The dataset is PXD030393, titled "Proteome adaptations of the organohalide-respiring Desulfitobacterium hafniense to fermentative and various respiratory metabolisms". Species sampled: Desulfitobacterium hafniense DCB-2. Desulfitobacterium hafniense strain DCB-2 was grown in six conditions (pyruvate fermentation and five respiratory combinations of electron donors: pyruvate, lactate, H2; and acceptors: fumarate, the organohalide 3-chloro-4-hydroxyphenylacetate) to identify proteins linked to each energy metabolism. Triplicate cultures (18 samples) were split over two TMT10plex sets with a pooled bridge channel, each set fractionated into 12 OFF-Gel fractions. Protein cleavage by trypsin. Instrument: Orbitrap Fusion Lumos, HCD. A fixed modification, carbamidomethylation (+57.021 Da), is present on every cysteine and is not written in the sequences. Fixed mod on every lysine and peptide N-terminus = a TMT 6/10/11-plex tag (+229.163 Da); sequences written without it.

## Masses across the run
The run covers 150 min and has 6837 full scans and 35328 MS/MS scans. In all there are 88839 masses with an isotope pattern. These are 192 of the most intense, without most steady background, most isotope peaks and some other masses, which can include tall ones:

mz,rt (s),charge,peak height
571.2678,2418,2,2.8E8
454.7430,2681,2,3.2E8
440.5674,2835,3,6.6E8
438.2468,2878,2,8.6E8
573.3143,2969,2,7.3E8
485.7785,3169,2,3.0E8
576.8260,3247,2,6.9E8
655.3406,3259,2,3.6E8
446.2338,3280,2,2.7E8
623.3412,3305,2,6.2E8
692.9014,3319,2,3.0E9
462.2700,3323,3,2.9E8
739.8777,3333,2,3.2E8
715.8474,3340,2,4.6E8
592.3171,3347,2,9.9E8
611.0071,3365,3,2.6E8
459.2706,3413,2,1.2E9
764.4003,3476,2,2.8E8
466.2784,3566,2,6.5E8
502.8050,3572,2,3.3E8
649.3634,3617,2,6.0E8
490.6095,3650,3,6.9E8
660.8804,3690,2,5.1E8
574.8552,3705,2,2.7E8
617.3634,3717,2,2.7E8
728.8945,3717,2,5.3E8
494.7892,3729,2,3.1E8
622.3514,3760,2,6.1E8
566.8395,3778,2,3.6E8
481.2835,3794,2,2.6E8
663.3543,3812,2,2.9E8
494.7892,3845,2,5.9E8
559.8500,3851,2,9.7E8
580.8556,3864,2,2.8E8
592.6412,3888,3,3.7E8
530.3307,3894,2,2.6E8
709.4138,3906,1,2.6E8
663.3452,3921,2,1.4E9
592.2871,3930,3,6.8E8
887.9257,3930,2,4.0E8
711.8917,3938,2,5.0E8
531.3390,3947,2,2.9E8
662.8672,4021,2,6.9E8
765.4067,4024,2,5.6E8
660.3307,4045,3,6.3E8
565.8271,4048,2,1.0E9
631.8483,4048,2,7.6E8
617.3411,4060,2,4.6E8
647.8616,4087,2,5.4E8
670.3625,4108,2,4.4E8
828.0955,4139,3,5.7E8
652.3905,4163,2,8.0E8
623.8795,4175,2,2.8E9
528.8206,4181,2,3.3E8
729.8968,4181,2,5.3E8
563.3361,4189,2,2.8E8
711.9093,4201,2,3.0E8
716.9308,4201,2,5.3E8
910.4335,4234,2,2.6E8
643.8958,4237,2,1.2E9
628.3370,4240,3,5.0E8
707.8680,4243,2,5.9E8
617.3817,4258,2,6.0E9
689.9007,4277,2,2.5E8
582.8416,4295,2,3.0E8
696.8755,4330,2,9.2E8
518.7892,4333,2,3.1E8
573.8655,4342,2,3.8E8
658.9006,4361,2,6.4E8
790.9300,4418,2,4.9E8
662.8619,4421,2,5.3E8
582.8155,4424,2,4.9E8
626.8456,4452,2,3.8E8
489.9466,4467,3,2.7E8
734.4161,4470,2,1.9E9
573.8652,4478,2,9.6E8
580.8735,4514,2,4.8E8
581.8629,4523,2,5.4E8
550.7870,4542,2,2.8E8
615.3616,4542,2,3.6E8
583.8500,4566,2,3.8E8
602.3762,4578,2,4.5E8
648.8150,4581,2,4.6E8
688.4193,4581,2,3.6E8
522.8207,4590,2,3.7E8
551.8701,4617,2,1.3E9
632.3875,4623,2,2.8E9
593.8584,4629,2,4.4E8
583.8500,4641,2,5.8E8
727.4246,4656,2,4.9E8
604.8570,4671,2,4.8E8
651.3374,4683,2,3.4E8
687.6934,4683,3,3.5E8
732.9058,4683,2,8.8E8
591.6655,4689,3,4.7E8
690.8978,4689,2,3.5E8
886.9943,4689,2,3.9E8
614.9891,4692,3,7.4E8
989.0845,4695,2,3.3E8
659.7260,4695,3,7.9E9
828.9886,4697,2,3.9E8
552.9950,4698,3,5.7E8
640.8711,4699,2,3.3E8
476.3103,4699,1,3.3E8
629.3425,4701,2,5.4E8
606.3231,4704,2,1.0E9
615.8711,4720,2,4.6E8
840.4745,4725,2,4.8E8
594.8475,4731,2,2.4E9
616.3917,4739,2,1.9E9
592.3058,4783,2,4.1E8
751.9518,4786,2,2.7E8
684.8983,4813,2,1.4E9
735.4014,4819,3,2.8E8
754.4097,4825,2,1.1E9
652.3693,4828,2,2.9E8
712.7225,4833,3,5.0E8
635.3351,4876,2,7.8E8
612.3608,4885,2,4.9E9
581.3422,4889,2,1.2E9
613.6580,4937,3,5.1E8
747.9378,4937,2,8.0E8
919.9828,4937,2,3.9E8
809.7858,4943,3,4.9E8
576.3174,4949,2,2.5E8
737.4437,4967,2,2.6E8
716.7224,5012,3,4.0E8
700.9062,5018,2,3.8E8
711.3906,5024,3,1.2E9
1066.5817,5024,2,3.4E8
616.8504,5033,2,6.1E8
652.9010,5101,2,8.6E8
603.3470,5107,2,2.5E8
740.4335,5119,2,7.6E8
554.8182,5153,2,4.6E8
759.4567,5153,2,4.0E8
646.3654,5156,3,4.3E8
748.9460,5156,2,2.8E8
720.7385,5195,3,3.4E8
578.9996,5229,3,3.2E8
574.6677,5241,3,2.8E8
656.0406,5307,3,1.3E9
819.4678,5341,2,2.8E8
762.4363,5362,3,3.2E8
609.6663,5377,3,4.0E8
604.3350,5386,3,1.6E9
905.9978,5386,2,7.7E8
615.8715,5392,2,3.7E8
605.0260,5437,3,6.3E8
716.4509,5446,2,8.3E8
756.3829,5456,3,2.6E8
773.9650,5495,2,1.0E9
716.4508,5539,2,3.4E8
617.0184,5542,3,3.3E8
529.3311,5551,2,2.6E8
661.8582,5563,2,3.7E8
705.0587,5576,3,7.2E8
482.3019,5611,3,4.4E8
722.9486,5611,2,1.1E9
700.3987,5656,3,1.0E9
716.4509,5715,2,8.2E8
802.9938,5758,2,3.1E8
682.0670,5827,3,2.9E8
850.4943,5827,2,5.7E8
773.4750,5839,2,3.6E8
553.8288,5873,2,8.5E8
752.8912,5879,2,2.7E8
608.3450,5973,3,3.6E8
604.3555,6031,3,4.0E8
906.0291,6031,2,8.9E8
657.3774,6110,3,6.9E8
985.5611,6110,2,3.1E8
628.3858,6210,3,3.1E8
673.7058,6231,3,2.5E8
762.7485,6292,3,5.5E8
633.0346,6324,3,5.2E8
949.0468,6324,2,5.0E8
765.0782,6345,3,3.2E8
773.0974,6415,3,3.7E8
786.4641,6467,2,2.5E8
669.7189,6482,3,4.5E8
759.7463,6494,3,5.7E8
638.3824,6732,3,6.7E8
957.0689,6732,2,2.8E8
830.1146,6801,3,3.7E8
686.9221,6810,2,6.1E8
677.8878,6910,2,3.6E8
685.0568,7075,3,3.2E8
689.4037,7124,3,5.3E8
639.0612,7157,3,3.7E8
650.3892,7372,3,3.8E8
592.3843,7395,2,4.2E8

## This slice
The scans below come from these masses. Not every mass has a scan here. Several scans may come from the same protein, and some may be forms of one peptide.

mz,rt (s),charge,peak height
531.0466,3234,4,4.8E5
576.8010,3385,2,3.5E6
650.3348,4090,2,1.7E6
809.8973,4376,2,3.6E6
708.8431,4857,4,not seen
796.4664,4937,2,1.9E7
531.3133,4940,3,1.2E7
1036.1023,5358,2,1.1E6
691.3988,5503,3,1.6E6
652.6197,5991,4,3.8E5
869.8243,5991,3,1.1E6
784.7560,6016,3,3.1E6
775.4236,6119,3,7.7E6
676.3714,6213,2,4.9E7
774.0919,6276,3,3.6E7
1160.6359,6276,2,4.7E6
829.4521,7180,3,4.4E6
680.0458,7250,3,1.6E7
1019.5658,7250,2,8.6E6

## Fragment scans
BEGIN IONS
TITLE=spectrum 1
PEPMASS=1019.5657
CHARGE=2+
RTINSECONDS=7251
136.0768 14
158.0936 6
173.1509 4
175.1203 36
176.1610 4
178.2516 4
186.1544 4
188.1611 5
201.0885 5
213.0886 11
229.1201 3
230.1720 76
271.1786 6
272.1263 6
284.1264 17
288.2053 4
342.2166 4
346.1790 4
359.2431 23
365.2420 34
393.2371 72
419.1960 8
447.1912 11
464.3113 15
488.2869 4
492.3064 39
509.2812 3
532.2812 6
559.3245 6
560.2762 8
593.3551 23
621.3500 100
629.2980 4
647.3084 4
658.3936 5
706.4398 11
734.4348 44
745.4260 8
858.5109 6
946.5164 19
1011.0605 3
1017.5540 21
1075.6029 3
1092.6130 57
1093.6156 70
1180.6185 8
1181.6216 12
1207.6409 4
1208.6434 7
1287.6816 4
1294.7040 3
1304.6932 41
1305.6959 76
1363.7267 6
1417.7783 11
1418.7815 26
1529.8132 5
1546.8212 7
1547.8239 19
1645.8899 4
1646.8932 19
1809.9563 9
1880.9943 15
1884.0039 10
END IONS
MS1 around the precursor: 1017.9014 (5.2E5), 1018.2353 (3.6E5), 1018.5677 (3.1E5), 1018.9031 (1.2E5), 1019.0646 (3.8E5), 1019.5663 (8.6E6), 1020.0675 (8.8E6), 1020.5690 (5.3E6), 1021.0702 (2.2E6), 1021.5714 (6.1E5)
Annotation: 136.0768 Imm-Y | 158.0936 y1-NH3 | 175.1203 y1 | 201.0885 internal AE | 213.0886 internal PD | 229.1201 internal VE | 230.1720 tag ion | 271.1786 y2-NH3 | 272.1263 internal AEA | 284.1264 internal PDA | 288.2053 y2 | 342.2166 y3-NH3 | 359.2431 y3 | 365.2420 a1 | 393.2371 b1 | 447.1912 internal PDAY | 464.3113 a2 | 488.2869 y4 | 492.3064 b2 | 559.3245 y5 | 560.2762 internal PDAYL | 593.3551 a3 | 621.3500 b3 | 647.3084 internal PDAYLS | 658.3936 y6 | 706.4398 a4 | 734.4348 b4 | 745.4260 y7 | 858.5109 y8 | 946.5164 b6 | 1011.0605 precursor-NH3^2+ | 1017.5540 b7 | 1092.6130 y10 | 1093.6156 y10 M+1 | 1180.6185 b8 | 1181.6216 b8 M+1 | 1207.6409 y11 | 1304.6932 y12 | 1417.7783 y13 | 1546.8212 y14 | 1645.8899 y15
Plausible peptides:
* YVELPDAYLSVAEALR (0.99)
From: CTP synthase (pyrG, Q24MK9)

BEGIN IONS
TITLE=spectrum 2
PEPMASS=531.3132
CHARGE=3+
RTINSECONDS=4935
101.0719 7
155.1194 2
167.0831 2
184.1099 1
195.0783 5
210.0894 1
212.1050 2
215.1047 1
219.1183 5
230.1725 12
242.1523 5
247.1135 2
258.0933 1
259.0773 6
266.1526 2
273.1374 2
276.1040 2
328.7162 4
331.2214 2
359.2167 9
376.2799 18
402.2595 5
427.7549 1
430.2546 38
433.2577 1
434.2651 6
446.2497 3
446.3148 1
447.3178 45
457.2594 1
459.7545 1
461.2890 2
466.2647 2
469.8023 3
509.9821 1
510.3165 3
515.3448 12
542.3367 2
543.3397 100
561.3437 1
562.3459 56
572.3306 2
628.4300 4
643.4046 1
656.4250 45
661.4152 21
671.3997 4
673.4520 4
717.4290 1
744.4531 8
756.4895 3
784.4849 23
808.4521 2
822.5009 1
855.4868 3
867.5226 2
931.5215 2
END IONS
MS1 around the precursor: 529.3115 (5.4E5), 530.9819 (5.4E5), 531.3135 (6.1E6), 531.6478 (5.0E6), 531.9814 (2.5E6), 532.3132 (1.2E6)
Annotation: 101.0719 Imm-Q | 215.1047 internal VD | 219.1183 internal M(ox)V-CO | 230.1725 tag ion | 242.1523 internal IQ | 247.1135 internal M(ox)V | 276.1040 internal QM(ox) | 331.2214 a1 | 359.2167 b1 | 376.2799 y1 | 402.2595 a2 | 430.2546 b2 | 447.3178 y2 | 459.7545 y6-H2O^2+ | 509.9821 precursor-CH4SO^3+ | 515.3448 a3 | 543.3397 b3 | 562.3459 y3 | 628.4300 a4 | 643.4046 y4-H2O | 656.4250 b4 | 661.4152 y4 | 744.4531 y5-CH4SO | 756.4895 a5 | 784.4849 b5 | 808.4521 y5 | 867.5226 b6-CH4SO | 931.5215 b6
Plausible peptides:
* EAIIQM(ox)VDAK (0.99)
From: CTP synthase (pyrG, Q24MK9)

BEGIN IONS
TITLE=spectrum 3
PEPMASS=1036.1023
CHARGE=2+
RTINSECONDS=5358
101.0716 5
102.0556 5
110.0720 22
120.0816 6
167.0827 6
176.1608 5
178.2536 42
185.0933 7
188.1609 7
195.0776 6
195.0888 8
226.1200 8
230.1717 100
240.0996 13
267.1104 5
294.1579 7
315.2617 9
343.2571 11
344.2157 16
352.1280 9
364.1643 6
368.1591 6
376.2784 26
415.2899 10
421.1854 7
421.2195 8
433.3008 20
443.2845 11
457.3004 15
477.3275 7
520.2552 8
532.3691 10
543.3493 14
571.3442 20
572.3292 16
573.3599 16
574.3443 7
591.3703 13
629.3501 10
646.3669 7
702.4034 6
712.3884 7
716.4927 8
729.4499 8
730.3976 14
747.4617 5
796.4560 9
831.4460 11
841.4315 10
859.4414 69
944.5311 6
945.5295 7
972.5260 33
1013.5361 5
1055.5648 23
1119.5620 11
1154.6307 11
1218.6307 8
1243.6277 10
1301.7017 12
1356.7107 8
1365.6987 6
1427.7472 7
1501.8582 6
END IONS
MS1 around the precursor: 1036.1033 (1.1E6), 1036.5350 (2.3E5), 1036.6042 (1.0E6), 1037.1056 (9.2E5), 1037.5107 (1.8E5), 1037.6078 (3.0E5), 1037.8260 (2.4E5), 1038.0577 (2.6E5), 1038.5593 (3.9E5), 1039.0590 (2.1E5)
Annotation: 101.0716 Imm-Q | 102.0556 Imm-E | 230.1717 tag ion | 315.2617 a1 | 343.2571 b1 | 376.2784 y1 | 415.2899 y2-H2O | 433.3008 y2 | 457.3004 b2 | 532.3691 y3 | 543.3493 a3 | 571.3442 b3 | 702.4034 y11^2+ | 716.4927 y5 | 796.4560 b5
Plausible peptides:
* INNPQSETEIAIVGK (0.99)
From: CTP synthase (pyrG, Q24MK9)

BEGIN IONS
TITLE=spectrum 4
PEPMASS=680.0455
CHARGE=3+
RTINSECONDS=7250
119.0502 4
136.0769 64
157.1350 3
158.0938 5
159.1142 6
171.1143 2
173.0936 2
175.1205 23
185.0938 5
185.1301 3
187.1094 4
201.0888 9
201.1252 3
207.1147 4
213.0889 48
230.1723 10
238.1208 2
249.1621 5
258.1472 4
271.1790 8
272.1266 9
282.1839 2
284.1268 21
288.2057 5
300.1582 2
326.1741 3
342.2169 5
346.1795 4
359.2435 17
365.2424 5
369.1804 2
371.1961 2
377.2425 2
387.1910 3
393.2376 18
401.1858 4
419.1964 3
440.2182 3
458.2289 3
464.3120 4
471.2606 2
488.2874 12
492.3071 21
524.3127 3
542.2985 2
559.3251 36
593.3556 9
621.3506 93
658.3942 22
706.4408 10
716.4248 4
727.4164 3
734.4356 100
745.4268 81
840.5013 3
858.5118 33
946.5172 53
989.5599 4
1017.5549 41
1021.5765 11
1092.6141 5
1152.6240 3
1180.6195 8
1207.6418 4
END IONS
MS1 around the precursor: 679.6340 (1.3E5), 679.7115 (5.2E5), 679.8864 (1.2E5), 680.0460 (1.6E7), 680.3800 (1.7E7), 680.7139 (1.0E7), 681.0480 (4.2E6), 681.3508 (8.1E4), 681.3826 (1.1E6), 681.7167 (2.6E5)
The same neutral mass as scan 1, in a different charge state and at about the same time. Shared peaks include scan 1's y3, y4, y5, y6, y7, y8, y10 and y11.
Annotation: 136.0769 Imm-Y | 157.1350 internal AL-CO | 158.0938 y1-NH3 | 159.1142 internal SV-CO | 171.1143 internal VA | 173.0936 internal AE-CO | 175.1205 y1 | 185.0938 internal PD-CO | 185.1301 internal AL | 187.1094 internal SV | 201.0888 internal AE | 201.1252 internal LS | 213.0889 internal PD | 230.1723 tag ion | 258.1472 internal SVA | 271.1790 y2-NH3 | 272.1266 internal AEA | 284.1268 internal PDA | 288.2057 y2 | 300.1582 internal VAE | 326.1741 internal LPD | 342.2169 y3-NH3 | 359.2435 y3 | 365.2424 a1 | 371.1961 internal VAEA | 387.1910 internal SVAE | 393.2376 b1 | 464.3120 a2 | 471.2606 y4-NH3 | 488.2874 y4 | 492.3071 b2 | 542.2985 y5-NH3 | 559.3251 y5 | 593.3556 a3 | 621.3506 b3 | 658.3942 y6 | 706.4408 a4 | 716.4248 b4-H2O | 727.4164 y7-H2O | 734.4356 b4 | 745.4268 y7 | 840.5013 y8-H2O | 858.5118 y8 | 946.5172 b6 | 989.5599 a7 | 1017.5549 b7 | 1021.5765 y9 | 1092.6141 y10 | 1152.6240 a8 | 1180.6195 b8 | 1207.6418 y11
Plausible peptides:
* YVELPDAYLSVAEALR (0.99)
From: CTP synthase (pyrG, Q24MK9)

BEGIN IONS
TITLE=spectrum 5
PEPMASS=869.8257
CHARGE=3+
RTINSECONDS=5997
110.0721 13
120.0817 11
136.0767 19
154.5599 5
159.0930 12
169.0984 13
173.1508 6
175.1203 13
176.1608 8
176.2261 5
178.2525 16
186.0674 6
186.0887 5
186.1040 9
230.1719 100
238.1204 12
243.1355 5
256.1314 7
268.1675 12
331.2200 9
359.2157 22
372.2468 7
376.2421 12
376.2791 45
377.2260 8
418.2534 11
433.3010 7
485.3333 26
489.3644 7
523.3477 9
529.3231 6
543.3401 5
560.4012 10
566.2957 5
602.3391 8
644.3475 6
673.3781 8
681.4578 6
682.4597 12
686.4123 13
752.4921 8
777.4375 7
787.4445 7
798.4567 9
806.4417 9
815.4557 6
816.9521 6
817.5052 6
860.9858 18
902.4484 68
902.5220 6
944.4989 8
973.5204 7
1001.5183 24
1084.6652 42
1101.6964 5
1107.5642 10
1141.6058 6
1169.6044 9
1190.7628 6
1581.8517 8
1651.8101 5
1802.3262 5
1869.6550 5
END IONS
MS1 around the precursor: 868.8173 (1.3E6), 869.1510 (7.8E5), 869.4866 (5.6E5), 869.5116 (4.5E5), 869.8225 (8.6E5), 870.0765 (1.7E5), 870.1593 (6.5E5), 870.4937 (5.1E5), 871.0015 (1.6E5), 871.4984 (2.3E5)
Annotation: 230.1719 tag ion | 238.1204 internal PSA-H2O | 256.1314 internal PSA | 268.1675 internal VPA | 376.2791 y1 | 418.2534 b2 | 489.3644 y2 | 560.4012 y3 | 602.3391 b4 | 673.3781 b5 | 817.5052 y5 | 902.4484 b7 | 902.5220 y16-NH3^2+ | 973.5204 a8 | 1001.5183 b8 | 1084.6652 y8 | 1169.6044 b10
Plausible peptides:
* STPSANDVPAPASVPGLEQALK (0.99)
From: Prokaryotic membrane lipoprotein lipid attachment site profile (Dhaf_3331, B8G2J9)

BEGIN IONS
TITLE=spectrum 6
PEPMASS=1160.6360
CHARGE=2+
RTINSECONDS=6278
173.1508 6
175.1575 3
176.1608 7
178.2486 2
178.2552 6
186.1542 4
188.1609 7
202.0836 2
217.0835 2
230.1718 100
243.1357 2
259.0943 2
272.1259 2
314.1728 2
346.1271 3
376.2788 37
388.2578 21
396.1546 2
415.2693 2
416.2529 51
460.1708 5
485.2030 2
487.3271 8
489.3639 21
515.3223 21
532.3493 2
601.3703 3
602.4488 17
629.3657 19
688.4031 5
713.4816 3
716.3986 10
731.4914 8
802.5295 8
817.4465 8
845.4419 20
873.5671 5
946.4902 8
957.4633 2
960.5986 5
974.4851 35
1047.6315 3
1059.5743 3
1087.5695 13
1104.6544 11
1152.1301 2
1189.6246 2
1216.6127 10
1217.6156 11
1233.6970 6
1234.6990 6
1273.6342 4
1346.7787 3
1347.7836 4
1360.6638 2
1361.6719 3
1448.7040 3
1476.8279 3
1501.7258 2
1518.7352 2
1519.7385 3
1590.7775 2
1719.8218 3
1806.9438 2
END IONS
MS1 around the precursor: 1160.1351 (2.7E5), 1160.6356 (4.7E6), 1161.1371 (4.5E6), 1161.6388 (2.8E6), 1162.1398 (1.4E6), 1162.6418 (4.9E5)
Annotation: 202.0836 internal NS | 217.0835 internal SE | 230.1718 tag ion | 243.1357 internal EI | 259.0943 internal EE | 272.1259 internal AAE | 314.1728 internal AEL | 346.1271 internal SEE | 376.2788 y1 | 388.2578 a1 | 416.2529 b1 | 460.1708 internal NSEE | 487.3271 a2 | 489.3639 y2 | 515.3223 b2 | 601.3703 a3 | 602.4488 y3 | 629.3657 b3 | 688.4031 a4 | 713.4816 y4-H2O | 716.3986 b4 | 731.4914 y4 | 802.5295 y5 | 817.4465 a5 | 845.4419 b5 | 873.5671 y6 | 946.4902 a6 | 957.4633 b6-NH3 | 960.5986 y7 | 974.4851 b6 | 1047.6315 y8 | 1059.5743 a7 | 1087.5695 b7 | 1104.6544 y9 | 1152.1301 precursor-NH3^2+ | 1216.6127 b8 | 1217.6156 b8 M+1 | 1233.6970 y10 | 1234.6990 y10 M+1 | 1273.6342 b9 | 1346.7787 y11 | 1347.7836 y11 M+1 | 1360.6638 b10 | 1361.6719 b10 M+1 | 1518.7352 b12 | 1519.7385 b12 M+1
Plausible peptides:
* WVNSEEIEGSSAAELLK (0.99)
From: CTP synthase (pyrG, Q24MK9)

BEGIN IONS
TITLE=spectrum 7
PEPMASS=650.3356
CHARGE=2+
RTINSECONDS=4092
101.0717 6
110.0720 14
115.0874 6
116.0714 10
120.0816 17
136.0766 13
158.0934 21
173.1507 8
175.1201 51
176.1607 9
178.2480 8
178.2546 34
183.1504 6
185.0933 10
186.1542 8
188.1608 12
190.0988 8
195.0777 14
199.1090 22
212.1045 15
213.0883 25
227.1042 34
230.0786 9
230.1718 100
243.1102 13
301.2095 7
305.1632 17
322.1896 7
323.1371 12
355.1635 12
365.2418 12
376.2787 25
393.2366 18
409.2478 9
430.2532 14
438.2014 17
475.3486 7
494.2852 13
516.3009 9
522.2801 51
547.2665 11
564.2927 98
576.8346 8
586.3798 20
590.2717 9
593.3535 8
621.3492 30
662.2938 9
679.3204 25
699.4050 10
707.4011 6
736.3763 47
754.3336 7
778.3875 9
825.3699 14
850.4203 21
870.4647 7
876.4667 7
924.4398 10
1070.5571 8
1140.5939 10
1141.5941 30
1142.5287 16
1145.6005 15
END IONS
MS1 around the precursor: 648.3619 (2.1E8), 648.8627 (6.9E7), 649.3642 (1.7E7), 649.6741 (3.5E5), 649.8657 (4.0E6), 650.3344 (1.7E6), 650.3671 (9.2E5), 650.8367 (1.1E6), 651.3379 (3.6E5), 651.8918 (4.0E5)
Annotation: 101.0717 Imm-Q | 120.0816 Imm-F | 136.0766 Imm-Y | 158.0934 y1-NH3 | 175.1201 y1 | 230.0786 internal N(deam)N | 230.1718 tag ion | 243.1102 internal NQ | 305.1632 y2-NH3 | 322.1896 y2 | 365.2418 a1 | 393.2366 b1 | 494.2852 a2 | 522.2801 b2 | 547.2665 y4-NH3 | 564.2927 y4 | 593.3535 a3 | 621.3492 b3 | 662.2938 y5-NH3 | 679.3204 y5 | 736.3763 b4 | 778.3875 y6 | 850.4203 b5
Plausible peptides:
* YEVN(deam)NQFR (0.99)
From: CTP synthase (pyrG, Q24MK9)

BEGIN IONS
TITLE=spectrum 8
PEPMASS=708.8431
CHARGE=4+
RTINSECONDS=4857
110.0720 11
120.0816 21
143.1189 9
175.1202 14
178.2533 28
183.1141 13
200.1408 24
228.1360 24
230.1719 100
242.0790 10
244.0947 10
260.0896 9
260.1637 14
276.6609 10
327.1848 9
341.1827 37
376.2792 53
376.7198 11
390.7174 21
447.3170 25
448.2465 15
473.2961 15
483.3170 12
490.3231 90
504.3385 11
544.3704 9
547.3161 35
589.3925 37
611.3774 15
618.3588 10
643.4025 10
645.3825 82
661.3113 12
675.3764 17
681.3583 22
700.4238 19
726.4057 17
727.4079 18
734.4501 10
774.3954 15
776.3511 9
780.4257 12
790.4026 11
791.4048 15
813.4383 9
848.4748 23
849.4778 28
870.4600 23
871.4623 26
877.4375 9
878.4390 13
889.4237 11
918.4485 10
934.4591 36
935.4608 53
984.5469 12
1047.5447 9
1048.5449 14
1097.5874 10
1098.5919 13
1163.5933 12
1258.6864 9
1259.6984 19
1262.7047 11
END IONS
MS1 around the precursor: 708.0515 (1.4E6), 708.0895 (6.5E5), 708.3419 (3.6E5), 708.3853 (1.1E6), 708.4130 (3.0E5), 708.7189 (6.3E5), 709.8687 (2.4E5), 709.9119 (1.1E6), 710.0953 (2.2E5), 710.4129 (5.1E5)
Annotation: 110.0720 Imm-H | 120.0816 Imm-F | 175.1202 y1 | 230.1719 tag ion | 276.6609 b3^2+ | 341.1827 b4^2+ | 390.7174 b5^2+ | 661.3113 y5 | 681.3583 b4 | 774.3954 y6 | 780.4257 b5 | 889.4237 y7
Plausible peptides:
* QHGEVFVTDDGAETDLDLGHYER (0.90)
From: CTP synthase (pyrG, Q24MK9)

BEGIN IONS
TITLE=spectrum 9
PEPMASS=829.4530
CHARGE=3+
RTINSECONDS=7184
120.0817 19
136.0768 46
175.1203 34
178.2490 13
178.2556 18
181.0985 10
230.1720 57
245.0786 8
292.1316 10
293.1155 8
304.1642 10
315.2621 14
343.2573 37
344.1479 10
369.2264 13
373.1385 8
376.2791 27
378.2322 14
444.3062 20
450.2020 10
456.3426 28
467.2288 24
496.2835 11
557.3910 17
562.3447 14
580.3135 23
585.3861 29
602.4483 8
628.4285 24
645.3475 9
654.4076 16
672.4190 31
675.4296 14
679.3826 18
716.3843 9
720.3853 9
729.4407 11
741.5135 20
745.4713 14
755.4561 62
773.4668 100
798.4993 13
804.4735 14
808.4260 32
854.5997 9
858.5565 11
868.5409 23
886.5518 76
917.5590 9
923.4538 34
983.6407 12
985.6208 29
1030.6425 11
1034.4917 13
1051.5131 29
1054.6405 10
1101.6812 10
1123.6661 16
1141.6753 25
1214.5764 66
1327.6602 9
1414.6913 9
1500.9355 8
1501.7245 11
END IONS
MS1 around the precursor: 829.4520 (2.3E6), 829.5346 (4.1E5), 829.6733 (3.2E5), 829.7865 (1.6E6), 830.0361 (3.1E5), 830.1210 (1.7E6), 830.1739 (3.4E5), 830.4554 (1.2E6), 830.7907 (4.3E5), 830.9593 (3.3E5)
Annotation: 136.0768 Imm-Y | 175.1203 y1 | 230.1720 tag ion | 245.0786 internal DE | 292.1316 internal YQ | 293.1155 internal YE | 304.1642 y2 | 315.2621 a1 | 343.2573 b1 | 344.1479 internal DEV | 373.1385 internal QDE | 450.2020 y3-NH3 | 456.3426 b2 | 467.2288 y3 | 557.3910 a3 | 580.3135 y4 | 585.3861 b3 | 654.4076 b4-H2O | 672.4190 b4 | 679.3826 y5 | 745.4713 a5 | 755.4561 b5-H2O | 773.4668 b5 | 808.4260 y6 | 858.5565 a6 | 868.5409 b6-H2O | 886.5518 b6 | 923.4538 y7 | 985.6208 b7 | 1034.4917 y8-NH3 | 1051.5131 y8 | 1054.6405 b8-H2O | 1141.6753 b9-H2O | 1214.5764 y9 | 1327.6602 y10 | 1414.6913 y11 | 1501.7245 y12
Plausible peptides:
* LIESTLVSSIYQDEVIYER (0.99)
From: CTP synthase (pyrG, Q24MK9)

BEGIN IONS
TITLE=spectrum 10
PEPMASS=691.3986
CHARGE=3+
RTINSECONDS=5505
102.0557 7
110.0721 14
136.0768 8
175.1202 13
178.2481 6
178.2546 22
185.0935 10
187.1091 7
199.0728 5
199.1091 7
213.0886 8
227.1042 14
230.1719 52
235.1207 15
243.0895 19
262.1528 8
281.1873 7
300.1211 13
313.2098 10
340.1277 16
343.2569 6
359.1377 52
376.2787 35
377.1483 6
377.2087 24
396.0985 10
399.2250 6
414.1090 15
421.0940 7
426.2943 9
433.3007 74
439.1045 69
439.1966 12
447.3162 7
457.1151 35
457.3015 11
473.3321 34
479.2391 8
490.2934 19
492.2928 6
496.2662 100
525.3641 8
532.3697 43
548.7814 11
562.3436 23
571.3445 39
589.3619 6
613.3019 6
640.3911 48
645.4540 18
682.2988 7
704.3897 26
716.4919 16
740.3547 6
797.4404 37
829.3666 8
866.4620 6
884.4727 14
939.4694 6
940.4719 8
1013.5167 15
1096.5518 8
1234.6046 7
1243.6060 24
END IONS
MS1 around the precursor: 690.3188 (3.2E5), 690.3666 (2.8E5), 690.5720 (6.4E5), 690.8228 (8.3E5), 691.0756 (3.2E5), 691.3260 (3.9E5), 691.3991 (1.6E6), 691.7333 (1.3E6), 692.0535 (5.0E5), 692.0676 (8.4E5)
Compared with scan 3, this peptide measures about 0.98 Da heavier. The peaks in common include that scan's b1, b2, b3, y1, y2, y3 and y5. Shifted by that mass: scan 3's b5 to 797.4404.
Annotation: 102.0557 Imm-E | 230.1719 tag ion | 343.2569 b1 | 376.2787 y1 | 433.3007 y2 | 457.3015 b2 | 532.3697 y3 | 571.3445 b3 | 645.4540 y4 | 716.4919 y5 | 797.4404 b5 | 866.4620 b6-H2O | 884.4727 b6 | 1013.5167 b7 | 1096.5518 b8-H2O | 1243.6060 b9
Plausible peptides:
* INNPQ(deam)SETEIAIVGK (0.98)
From: CTP synthase (pyrG, Q24MK9)

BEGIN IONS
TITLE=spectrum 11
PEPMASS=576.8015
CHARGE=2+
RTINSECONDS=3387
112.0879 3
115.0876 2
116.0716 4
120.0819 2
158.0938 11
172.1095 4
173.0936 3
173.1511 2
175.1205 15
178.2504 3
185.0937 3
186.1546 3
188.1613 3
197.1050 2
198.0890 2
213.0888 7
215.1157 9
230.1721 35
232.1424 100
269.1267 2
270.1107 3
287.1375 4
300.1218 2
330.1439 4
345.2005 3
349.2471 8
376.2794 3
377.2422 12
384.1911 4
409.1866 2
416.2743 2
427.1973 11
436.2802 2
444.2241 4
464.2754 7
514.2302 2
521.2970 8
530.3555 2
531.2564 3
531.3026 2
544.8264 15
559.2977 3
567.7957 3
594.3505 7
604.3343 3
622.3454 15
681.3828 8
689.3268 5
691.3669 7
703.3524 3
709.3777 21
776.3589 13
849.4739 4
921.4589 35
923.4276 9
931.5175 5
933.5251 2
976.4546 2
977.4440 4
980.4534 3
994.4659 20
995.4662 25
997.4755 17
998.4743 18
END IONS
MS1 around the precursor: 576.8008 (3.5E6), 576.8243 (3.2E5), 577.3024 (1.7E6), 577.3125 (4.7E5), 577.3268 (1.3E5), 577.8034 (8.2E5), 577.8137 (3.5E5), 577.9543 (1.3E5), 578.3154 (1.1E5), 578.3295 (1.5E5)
Annotation: 112.0879 Imm-R-NH3 | 120.0819 Imm-F | 158.0938 y1-NH3 | 175.1205 y1 | 185.0937 internal SP | 213.0888 internal PD | 215.1157 y2-NH3 | 230.1721 tag ion | 232.1424 y2 | 270.1107 internal PDG | 300.1218 internal SPD | 330.1439 y3-NH3 | 349.2471 a1 | 377.2422 b1 | 427.1973 y4-NH3 | 436.2802 a2 | 444.2241 y4 | 464.2754 b2 | 514.2302 y5-NH3 | 521.2970 b3 | 531.2564 y5 | 567.7957 precursor-H2O^2+ | 594.3505 a4 | 604.3343 b4-H2O | 622.3454 b4 | 681.3828 a5 | 689.3268 y7 | 691.3669 b5-H2O | 709.3777 b5 | 776.3589 y8 | 921.4589 b7
Plausible peptides:
* FSGTSPDGR (0.99)
From: CTP synthase (pyrG, Q24MK9)

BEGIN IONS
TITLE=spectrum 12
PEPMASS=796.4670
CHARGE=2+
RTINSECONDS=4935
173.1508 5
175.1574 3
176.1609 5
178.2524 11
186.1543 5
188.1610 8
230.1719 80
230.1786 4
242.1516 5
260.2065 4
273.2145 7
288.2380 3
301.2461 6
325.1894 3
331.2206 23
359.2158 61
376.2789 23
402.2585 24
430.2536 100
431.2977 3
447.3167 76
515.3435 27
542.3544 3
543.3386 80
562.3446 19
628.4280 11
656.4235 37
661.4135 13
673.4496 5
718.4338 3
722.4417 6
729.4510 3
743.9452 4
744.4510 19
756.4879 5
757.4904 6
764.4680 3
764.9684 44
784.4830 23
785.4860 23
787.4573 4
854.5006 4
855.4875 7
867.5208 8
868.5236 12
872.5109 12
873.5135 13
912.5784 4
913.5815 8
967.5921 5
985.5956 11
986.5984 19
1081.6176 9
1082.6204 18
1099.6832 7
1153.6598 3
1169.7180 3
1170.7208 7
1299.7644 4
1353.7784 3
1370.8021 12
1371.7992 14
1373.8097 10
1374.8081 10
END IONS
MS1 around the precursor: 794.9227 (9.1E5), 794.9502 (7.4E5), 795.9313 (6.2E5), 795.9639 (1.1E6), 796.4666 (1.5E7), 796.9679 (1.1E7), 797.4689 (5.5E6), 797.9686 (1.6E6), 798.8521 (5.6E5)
Same neutral mass as scan 2, at another charge and at about the same time. Shared peaks include scan 2's b2, b3, b4, b5, y1, y2, y3 and y4.
Annotation: 230.1719 tag ion | 242.1516 internal IQ | 331.2206 a1 | 359.2158 b1 | 376.2789 y1 | 402.2585 a2 | 430.2536 b2 | 447.3167 y2 | 515.3435 a3 | 543.3386 b3 | 562.3446 y3 | 628.4280 a4 | 656.4235 b4 | 661.4135 y4 | 744.4510 y5-CH4SO | 756.4879 a5 | 764.4680 precursor-CH4SO^2+ | 784.4830 b5 | 787.4573 precursor-H2O^2+ | 867.5208 b6-CH4SO | 872.5109 y6-CH4SO | 873.5135 y6-CH4SO M+1 | 985.5956 y7-CH4SO | 1081.6176 b8-CH4SO | 1169.7180 y9-CH4SO
Plausible peptides:
* EAIIQM(ox)VDAK (0.99)
From: CTP synthase (pyrG, Q24MK9)

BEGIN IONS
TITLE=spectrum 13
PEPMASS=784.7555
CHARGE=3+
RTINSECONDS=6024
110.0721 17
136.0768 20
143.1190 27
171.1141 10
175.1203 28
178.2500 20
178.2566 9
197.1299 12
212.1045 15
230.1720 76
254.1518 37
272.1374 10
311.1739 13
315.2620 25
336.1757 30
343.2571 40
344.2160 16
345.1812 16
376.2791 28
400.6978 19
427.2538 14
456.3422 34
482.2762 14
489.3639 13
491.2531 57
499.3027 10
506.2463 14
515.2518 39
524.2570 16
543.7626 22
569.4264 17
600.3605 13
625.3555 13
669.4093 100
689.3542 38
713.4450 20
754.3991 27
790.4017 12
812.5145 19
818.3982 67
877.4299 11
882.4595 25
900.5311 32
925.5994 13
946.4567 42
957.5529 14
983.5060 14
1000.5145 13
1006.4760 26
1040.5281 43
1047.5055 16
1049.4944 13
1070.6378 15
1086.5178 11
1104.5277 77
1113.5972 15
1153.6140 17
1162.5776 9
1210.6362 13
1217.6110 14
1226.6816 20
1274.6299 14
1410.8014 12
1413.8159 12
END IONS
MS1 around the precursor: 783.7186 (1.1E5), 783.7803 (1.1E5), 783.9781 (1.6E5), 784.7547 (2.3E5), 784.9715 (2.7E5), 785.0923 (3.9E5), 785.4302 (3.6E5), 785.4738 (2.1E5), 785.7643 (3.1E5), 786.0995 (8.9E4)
Annotation: 230.1720 tag ion | 376.2791 y1 | 489.3639 y2 | 877.4299 b5 | 1006.4760 b6
Plausible peptides:
* W(diox)VNSEEIEGSSAAELLK (0.30)
From: CTP synthase (pyrG, Q24MK9), if the peptide is right

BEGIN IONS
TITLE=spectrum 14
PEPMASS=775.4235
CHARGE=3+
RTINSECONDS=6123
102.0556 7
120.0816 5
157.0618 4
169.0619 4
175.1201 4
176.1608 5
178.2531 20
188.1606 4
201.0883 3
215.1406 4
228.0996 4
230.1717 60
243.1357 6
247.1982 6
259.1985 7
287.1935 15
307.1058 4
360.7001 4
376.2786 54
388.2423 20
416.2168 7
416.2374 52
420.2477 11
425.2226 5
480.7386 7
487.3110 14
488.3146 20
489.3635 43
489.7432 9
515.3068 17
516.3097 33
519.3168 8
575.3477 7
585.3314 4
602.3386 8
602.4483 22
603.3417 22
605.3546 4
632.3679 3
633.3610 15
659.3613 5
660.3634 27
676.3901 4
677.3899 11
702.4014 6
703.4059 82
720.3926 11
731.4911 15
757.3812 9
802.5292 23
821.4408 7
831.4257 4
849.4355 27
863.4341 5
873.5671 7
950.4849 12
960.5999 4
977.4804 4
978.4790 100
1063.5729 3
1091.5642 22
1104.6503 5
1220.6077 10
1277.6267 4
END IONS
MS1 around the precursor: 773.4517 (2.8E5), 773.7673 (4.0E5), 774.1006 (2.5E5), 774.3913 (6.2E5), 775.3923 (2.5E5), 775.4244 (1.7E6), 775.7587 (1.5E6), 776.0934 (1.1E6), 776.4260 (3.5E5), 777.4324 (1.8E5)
Relative to scan 6, the neutral mass is about 3.99 Da heavier. Recurring here: scan 6's y1, y2, y3, y4, y5, y6, y7 and y9. Moved by the same mass: that scan's b1 to 420.2477, b2 to 519.3168, b3 to 633.3610, b4 to 720.3926, b5 to 849.4355.
Annotation: 102.0556 Imm-E | 201.0883 internal AE | 215.1406 internal EI-CO | 230.1717 tag ion | 243.1357 internal EI | 376.2786 y1 | 420.2477 b1 | 489.3635 y2 | 519.3168 b2 | 602.4483 y3 | 633.3610 b3 | 720.3926 b4 | 731.4911 y4 | 802.5292 y5 | 821.4408 a5 | 831.4257 b5-H2O | 849.4355 b5 | 873.5671 y6 | 950.4849 a6 | 960.5999 y7 | 978.4790 b6 | 1063.5729 a7 | 1091.5642 b7 | 1104.6503 y9 | 1220.6077 b8 | 1277.6267 b9
Plausible peptides:
* W(kyn)VNSEEIEGSSAAELLK (0.90)
From: CTP synthase (pyrG, Q24MK9)

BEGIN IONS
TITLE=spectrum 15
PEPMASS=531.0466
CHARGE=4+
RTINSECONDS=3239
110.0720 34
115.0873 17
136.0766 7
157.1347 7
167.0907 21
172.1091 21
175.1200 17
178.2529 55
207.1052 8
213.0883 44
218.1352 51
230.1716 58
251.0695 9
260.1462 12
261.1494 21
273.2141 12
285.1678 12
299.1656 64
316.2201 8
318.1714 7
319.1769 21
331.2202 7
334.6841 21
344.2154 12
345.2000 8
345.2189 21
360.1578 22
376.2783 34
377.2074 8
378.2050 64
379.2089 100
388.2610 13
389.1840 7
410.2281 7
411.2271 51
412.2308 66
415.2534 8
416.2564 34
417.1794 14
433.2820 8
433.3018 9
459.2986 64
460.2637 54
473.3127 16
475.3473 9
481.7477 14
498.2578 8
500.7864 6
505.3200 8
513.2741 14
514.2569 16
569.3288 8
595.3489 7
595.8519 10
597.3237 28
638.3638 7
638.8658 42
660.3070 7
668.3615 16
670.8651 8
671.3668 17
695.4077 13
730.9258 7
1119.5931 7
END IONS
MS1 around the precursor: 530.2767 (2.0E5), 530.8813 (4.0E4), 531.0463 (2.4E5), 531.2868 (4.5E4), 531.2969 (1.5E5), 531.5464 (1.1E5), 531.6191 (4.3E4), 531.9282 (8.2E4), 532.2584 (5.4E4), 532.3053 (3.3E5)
Annotation: 110.0720 Imm-H | 230.1716 tag ion | 299.1656 b3^2+ | 331.2202 b1 | 334.6841 b4^2+ | 376.2783 y1 | 460.2637 b2 | 505.3200 y2 | 569.3288 a3 | 597.3237 b3 | 638.8658 y7-CH4SO^2+ | 668.3615 b4 | 670.8651 y7^2+
Plausible peptides:
* TEHAISEDM(ox)KEK (0.99)
From: CTP synthase (pyrG, Q24MK9)

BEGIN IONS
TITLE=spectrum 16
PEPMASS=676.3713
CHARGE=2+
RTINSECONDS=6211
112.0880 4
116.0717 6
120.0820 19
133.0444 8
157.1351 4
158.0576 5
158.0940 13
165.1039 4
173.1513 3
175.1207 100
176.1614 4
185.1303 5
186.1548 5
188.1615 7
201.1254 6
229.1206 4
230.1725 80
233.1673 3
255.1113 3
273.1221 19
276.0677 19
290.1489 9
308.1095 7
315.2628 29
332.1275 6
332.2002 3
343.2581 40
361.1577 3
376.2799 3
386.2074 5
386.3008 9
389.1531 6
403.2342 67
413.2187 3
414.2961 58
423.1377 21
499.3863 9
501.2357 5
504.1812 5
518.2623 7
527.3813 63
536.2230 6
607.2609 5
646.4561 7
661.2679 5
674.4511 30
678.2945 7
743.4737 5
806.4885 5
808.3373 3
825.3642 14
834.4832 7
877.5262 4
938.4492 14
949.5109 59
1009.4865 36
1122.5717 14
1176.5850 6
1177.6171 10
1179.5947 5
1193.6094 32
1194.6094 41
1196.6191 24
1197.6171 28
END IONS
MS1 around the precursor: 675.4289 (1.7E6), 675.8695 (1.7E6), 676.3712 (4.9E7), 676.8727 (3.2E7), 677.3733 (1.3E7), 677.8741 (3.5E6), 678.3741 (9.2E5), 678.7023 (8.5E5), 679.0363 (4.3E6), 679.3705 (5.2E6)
Annotation: 112.0880 Imm-R-NH3 | 120.0820 Imm-F | 133.0444 Imm-C(cam) | 157.1351 internal AL-CO | 158.0940 y1-NH3 | 175.1207 y1 | 185.1303 internal AL | 201.1254 internal DI-CO | 229.1206 internal DI | 230.1725 tag ion | 273.1221 y2-NH3 | 276.0677 internal CD | 290.1489 y2 | 308.1095 internal FC | 315.2628 a1 | 332.2002 internal ALF | 343.2581 b1 | 386.2074 y3-NH3 | 386.3008 a2 | 389.1531 internal CDI | 403.2342 y3 | 414.2961 b2 | 423.1377 internal FCD | 499.3863 a3 | 501.2357 y4-NH3 | 504.1812 internal CDID | 518.2623 y4 | 527.3813 b3 | 536.2230 internal LFCD | 646.4561 a4 | 661.2679 y5-NH3 | 674.4511 b4 | 678.2945 y5 | 806.4885 a5 | 808.3373 y6-NH3 | 825.3642 y6 | 834.4832 b5 | 938.4492 y7 | 949.5109 b6 | 1009.4865 y8 | 1177.6171 b8
Plausible peptides:
* LALFCDIDR (0.99)
From: CTP synthase (pyrG, Q24MK9)

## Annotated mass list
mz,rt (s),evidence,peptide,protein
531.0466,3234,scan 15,TEHAISEDM(ox)KEK,pyrG
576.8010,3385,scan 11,FSGTSPDGR,pyrG
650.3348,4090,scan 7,YEVN(deam)NQFR,pyrG
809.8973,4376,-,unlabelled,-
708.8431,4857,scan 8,QHGEVFVTDDGAETDLDLGHYER,pyrG
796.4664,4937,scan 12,EAIIQM(ox)VDAK,pyrG
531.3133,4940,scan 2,EAIIQM(ox)VDAK,pyrG
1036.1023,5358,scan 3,INNPQSETEIAIVGK,pyrG
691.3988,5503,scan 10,INNPQ(deam)SETEIAIVGK,pyrG
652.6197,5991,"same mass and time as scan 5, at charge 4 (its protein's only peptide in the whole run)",STPSANDVPAPASVPGLEQALK,Prokaryotic membrane lipoprotein lipid attachment site profile (B8G2J9) (rests on one peptide)
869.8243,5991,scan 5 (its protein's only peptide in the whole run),STPSANDVPAPASVPGLEQALK,Prokaryotic membrane lipoprotein lipid attachment site profile (B8G2J9) (rests on one peptide)
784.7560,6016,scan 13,W(diox)VNSEEIEGSSAAELLK (only a guess),"pyrG, if the peptide is right"
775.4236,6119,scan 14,W(kyn)VNSEEIEGSSAAELLK,pyrG
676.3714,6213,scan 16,LALFCDIDR,pyrG
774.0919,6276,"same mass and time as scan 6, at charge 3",WVNSEEIEGSSAAELLK,pyrG
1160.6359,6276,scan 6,WVNSEEIEGSSAAELLK,pyrG
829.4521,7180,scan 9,LIESTLVSSIYQDEVIYER,pyrG
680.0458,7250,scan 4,YVELPDAYLSVAEALR,pyrG
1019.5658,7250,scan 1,YVELPDAYLSVAEALR,pyrG

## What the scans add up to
- Scans 1, 2, 3, 4, 6, 7, 8, 9, 10, 11, 12, 14, 15 and 16: 10 peptides of CTP synthase (pyrG, Q24MK9). These scans cover residues 55-77, 213-243, 284-314, 328-344, 440-458, 463-470 and 480-488 of its 532 residues. Scan 13 may belong here too.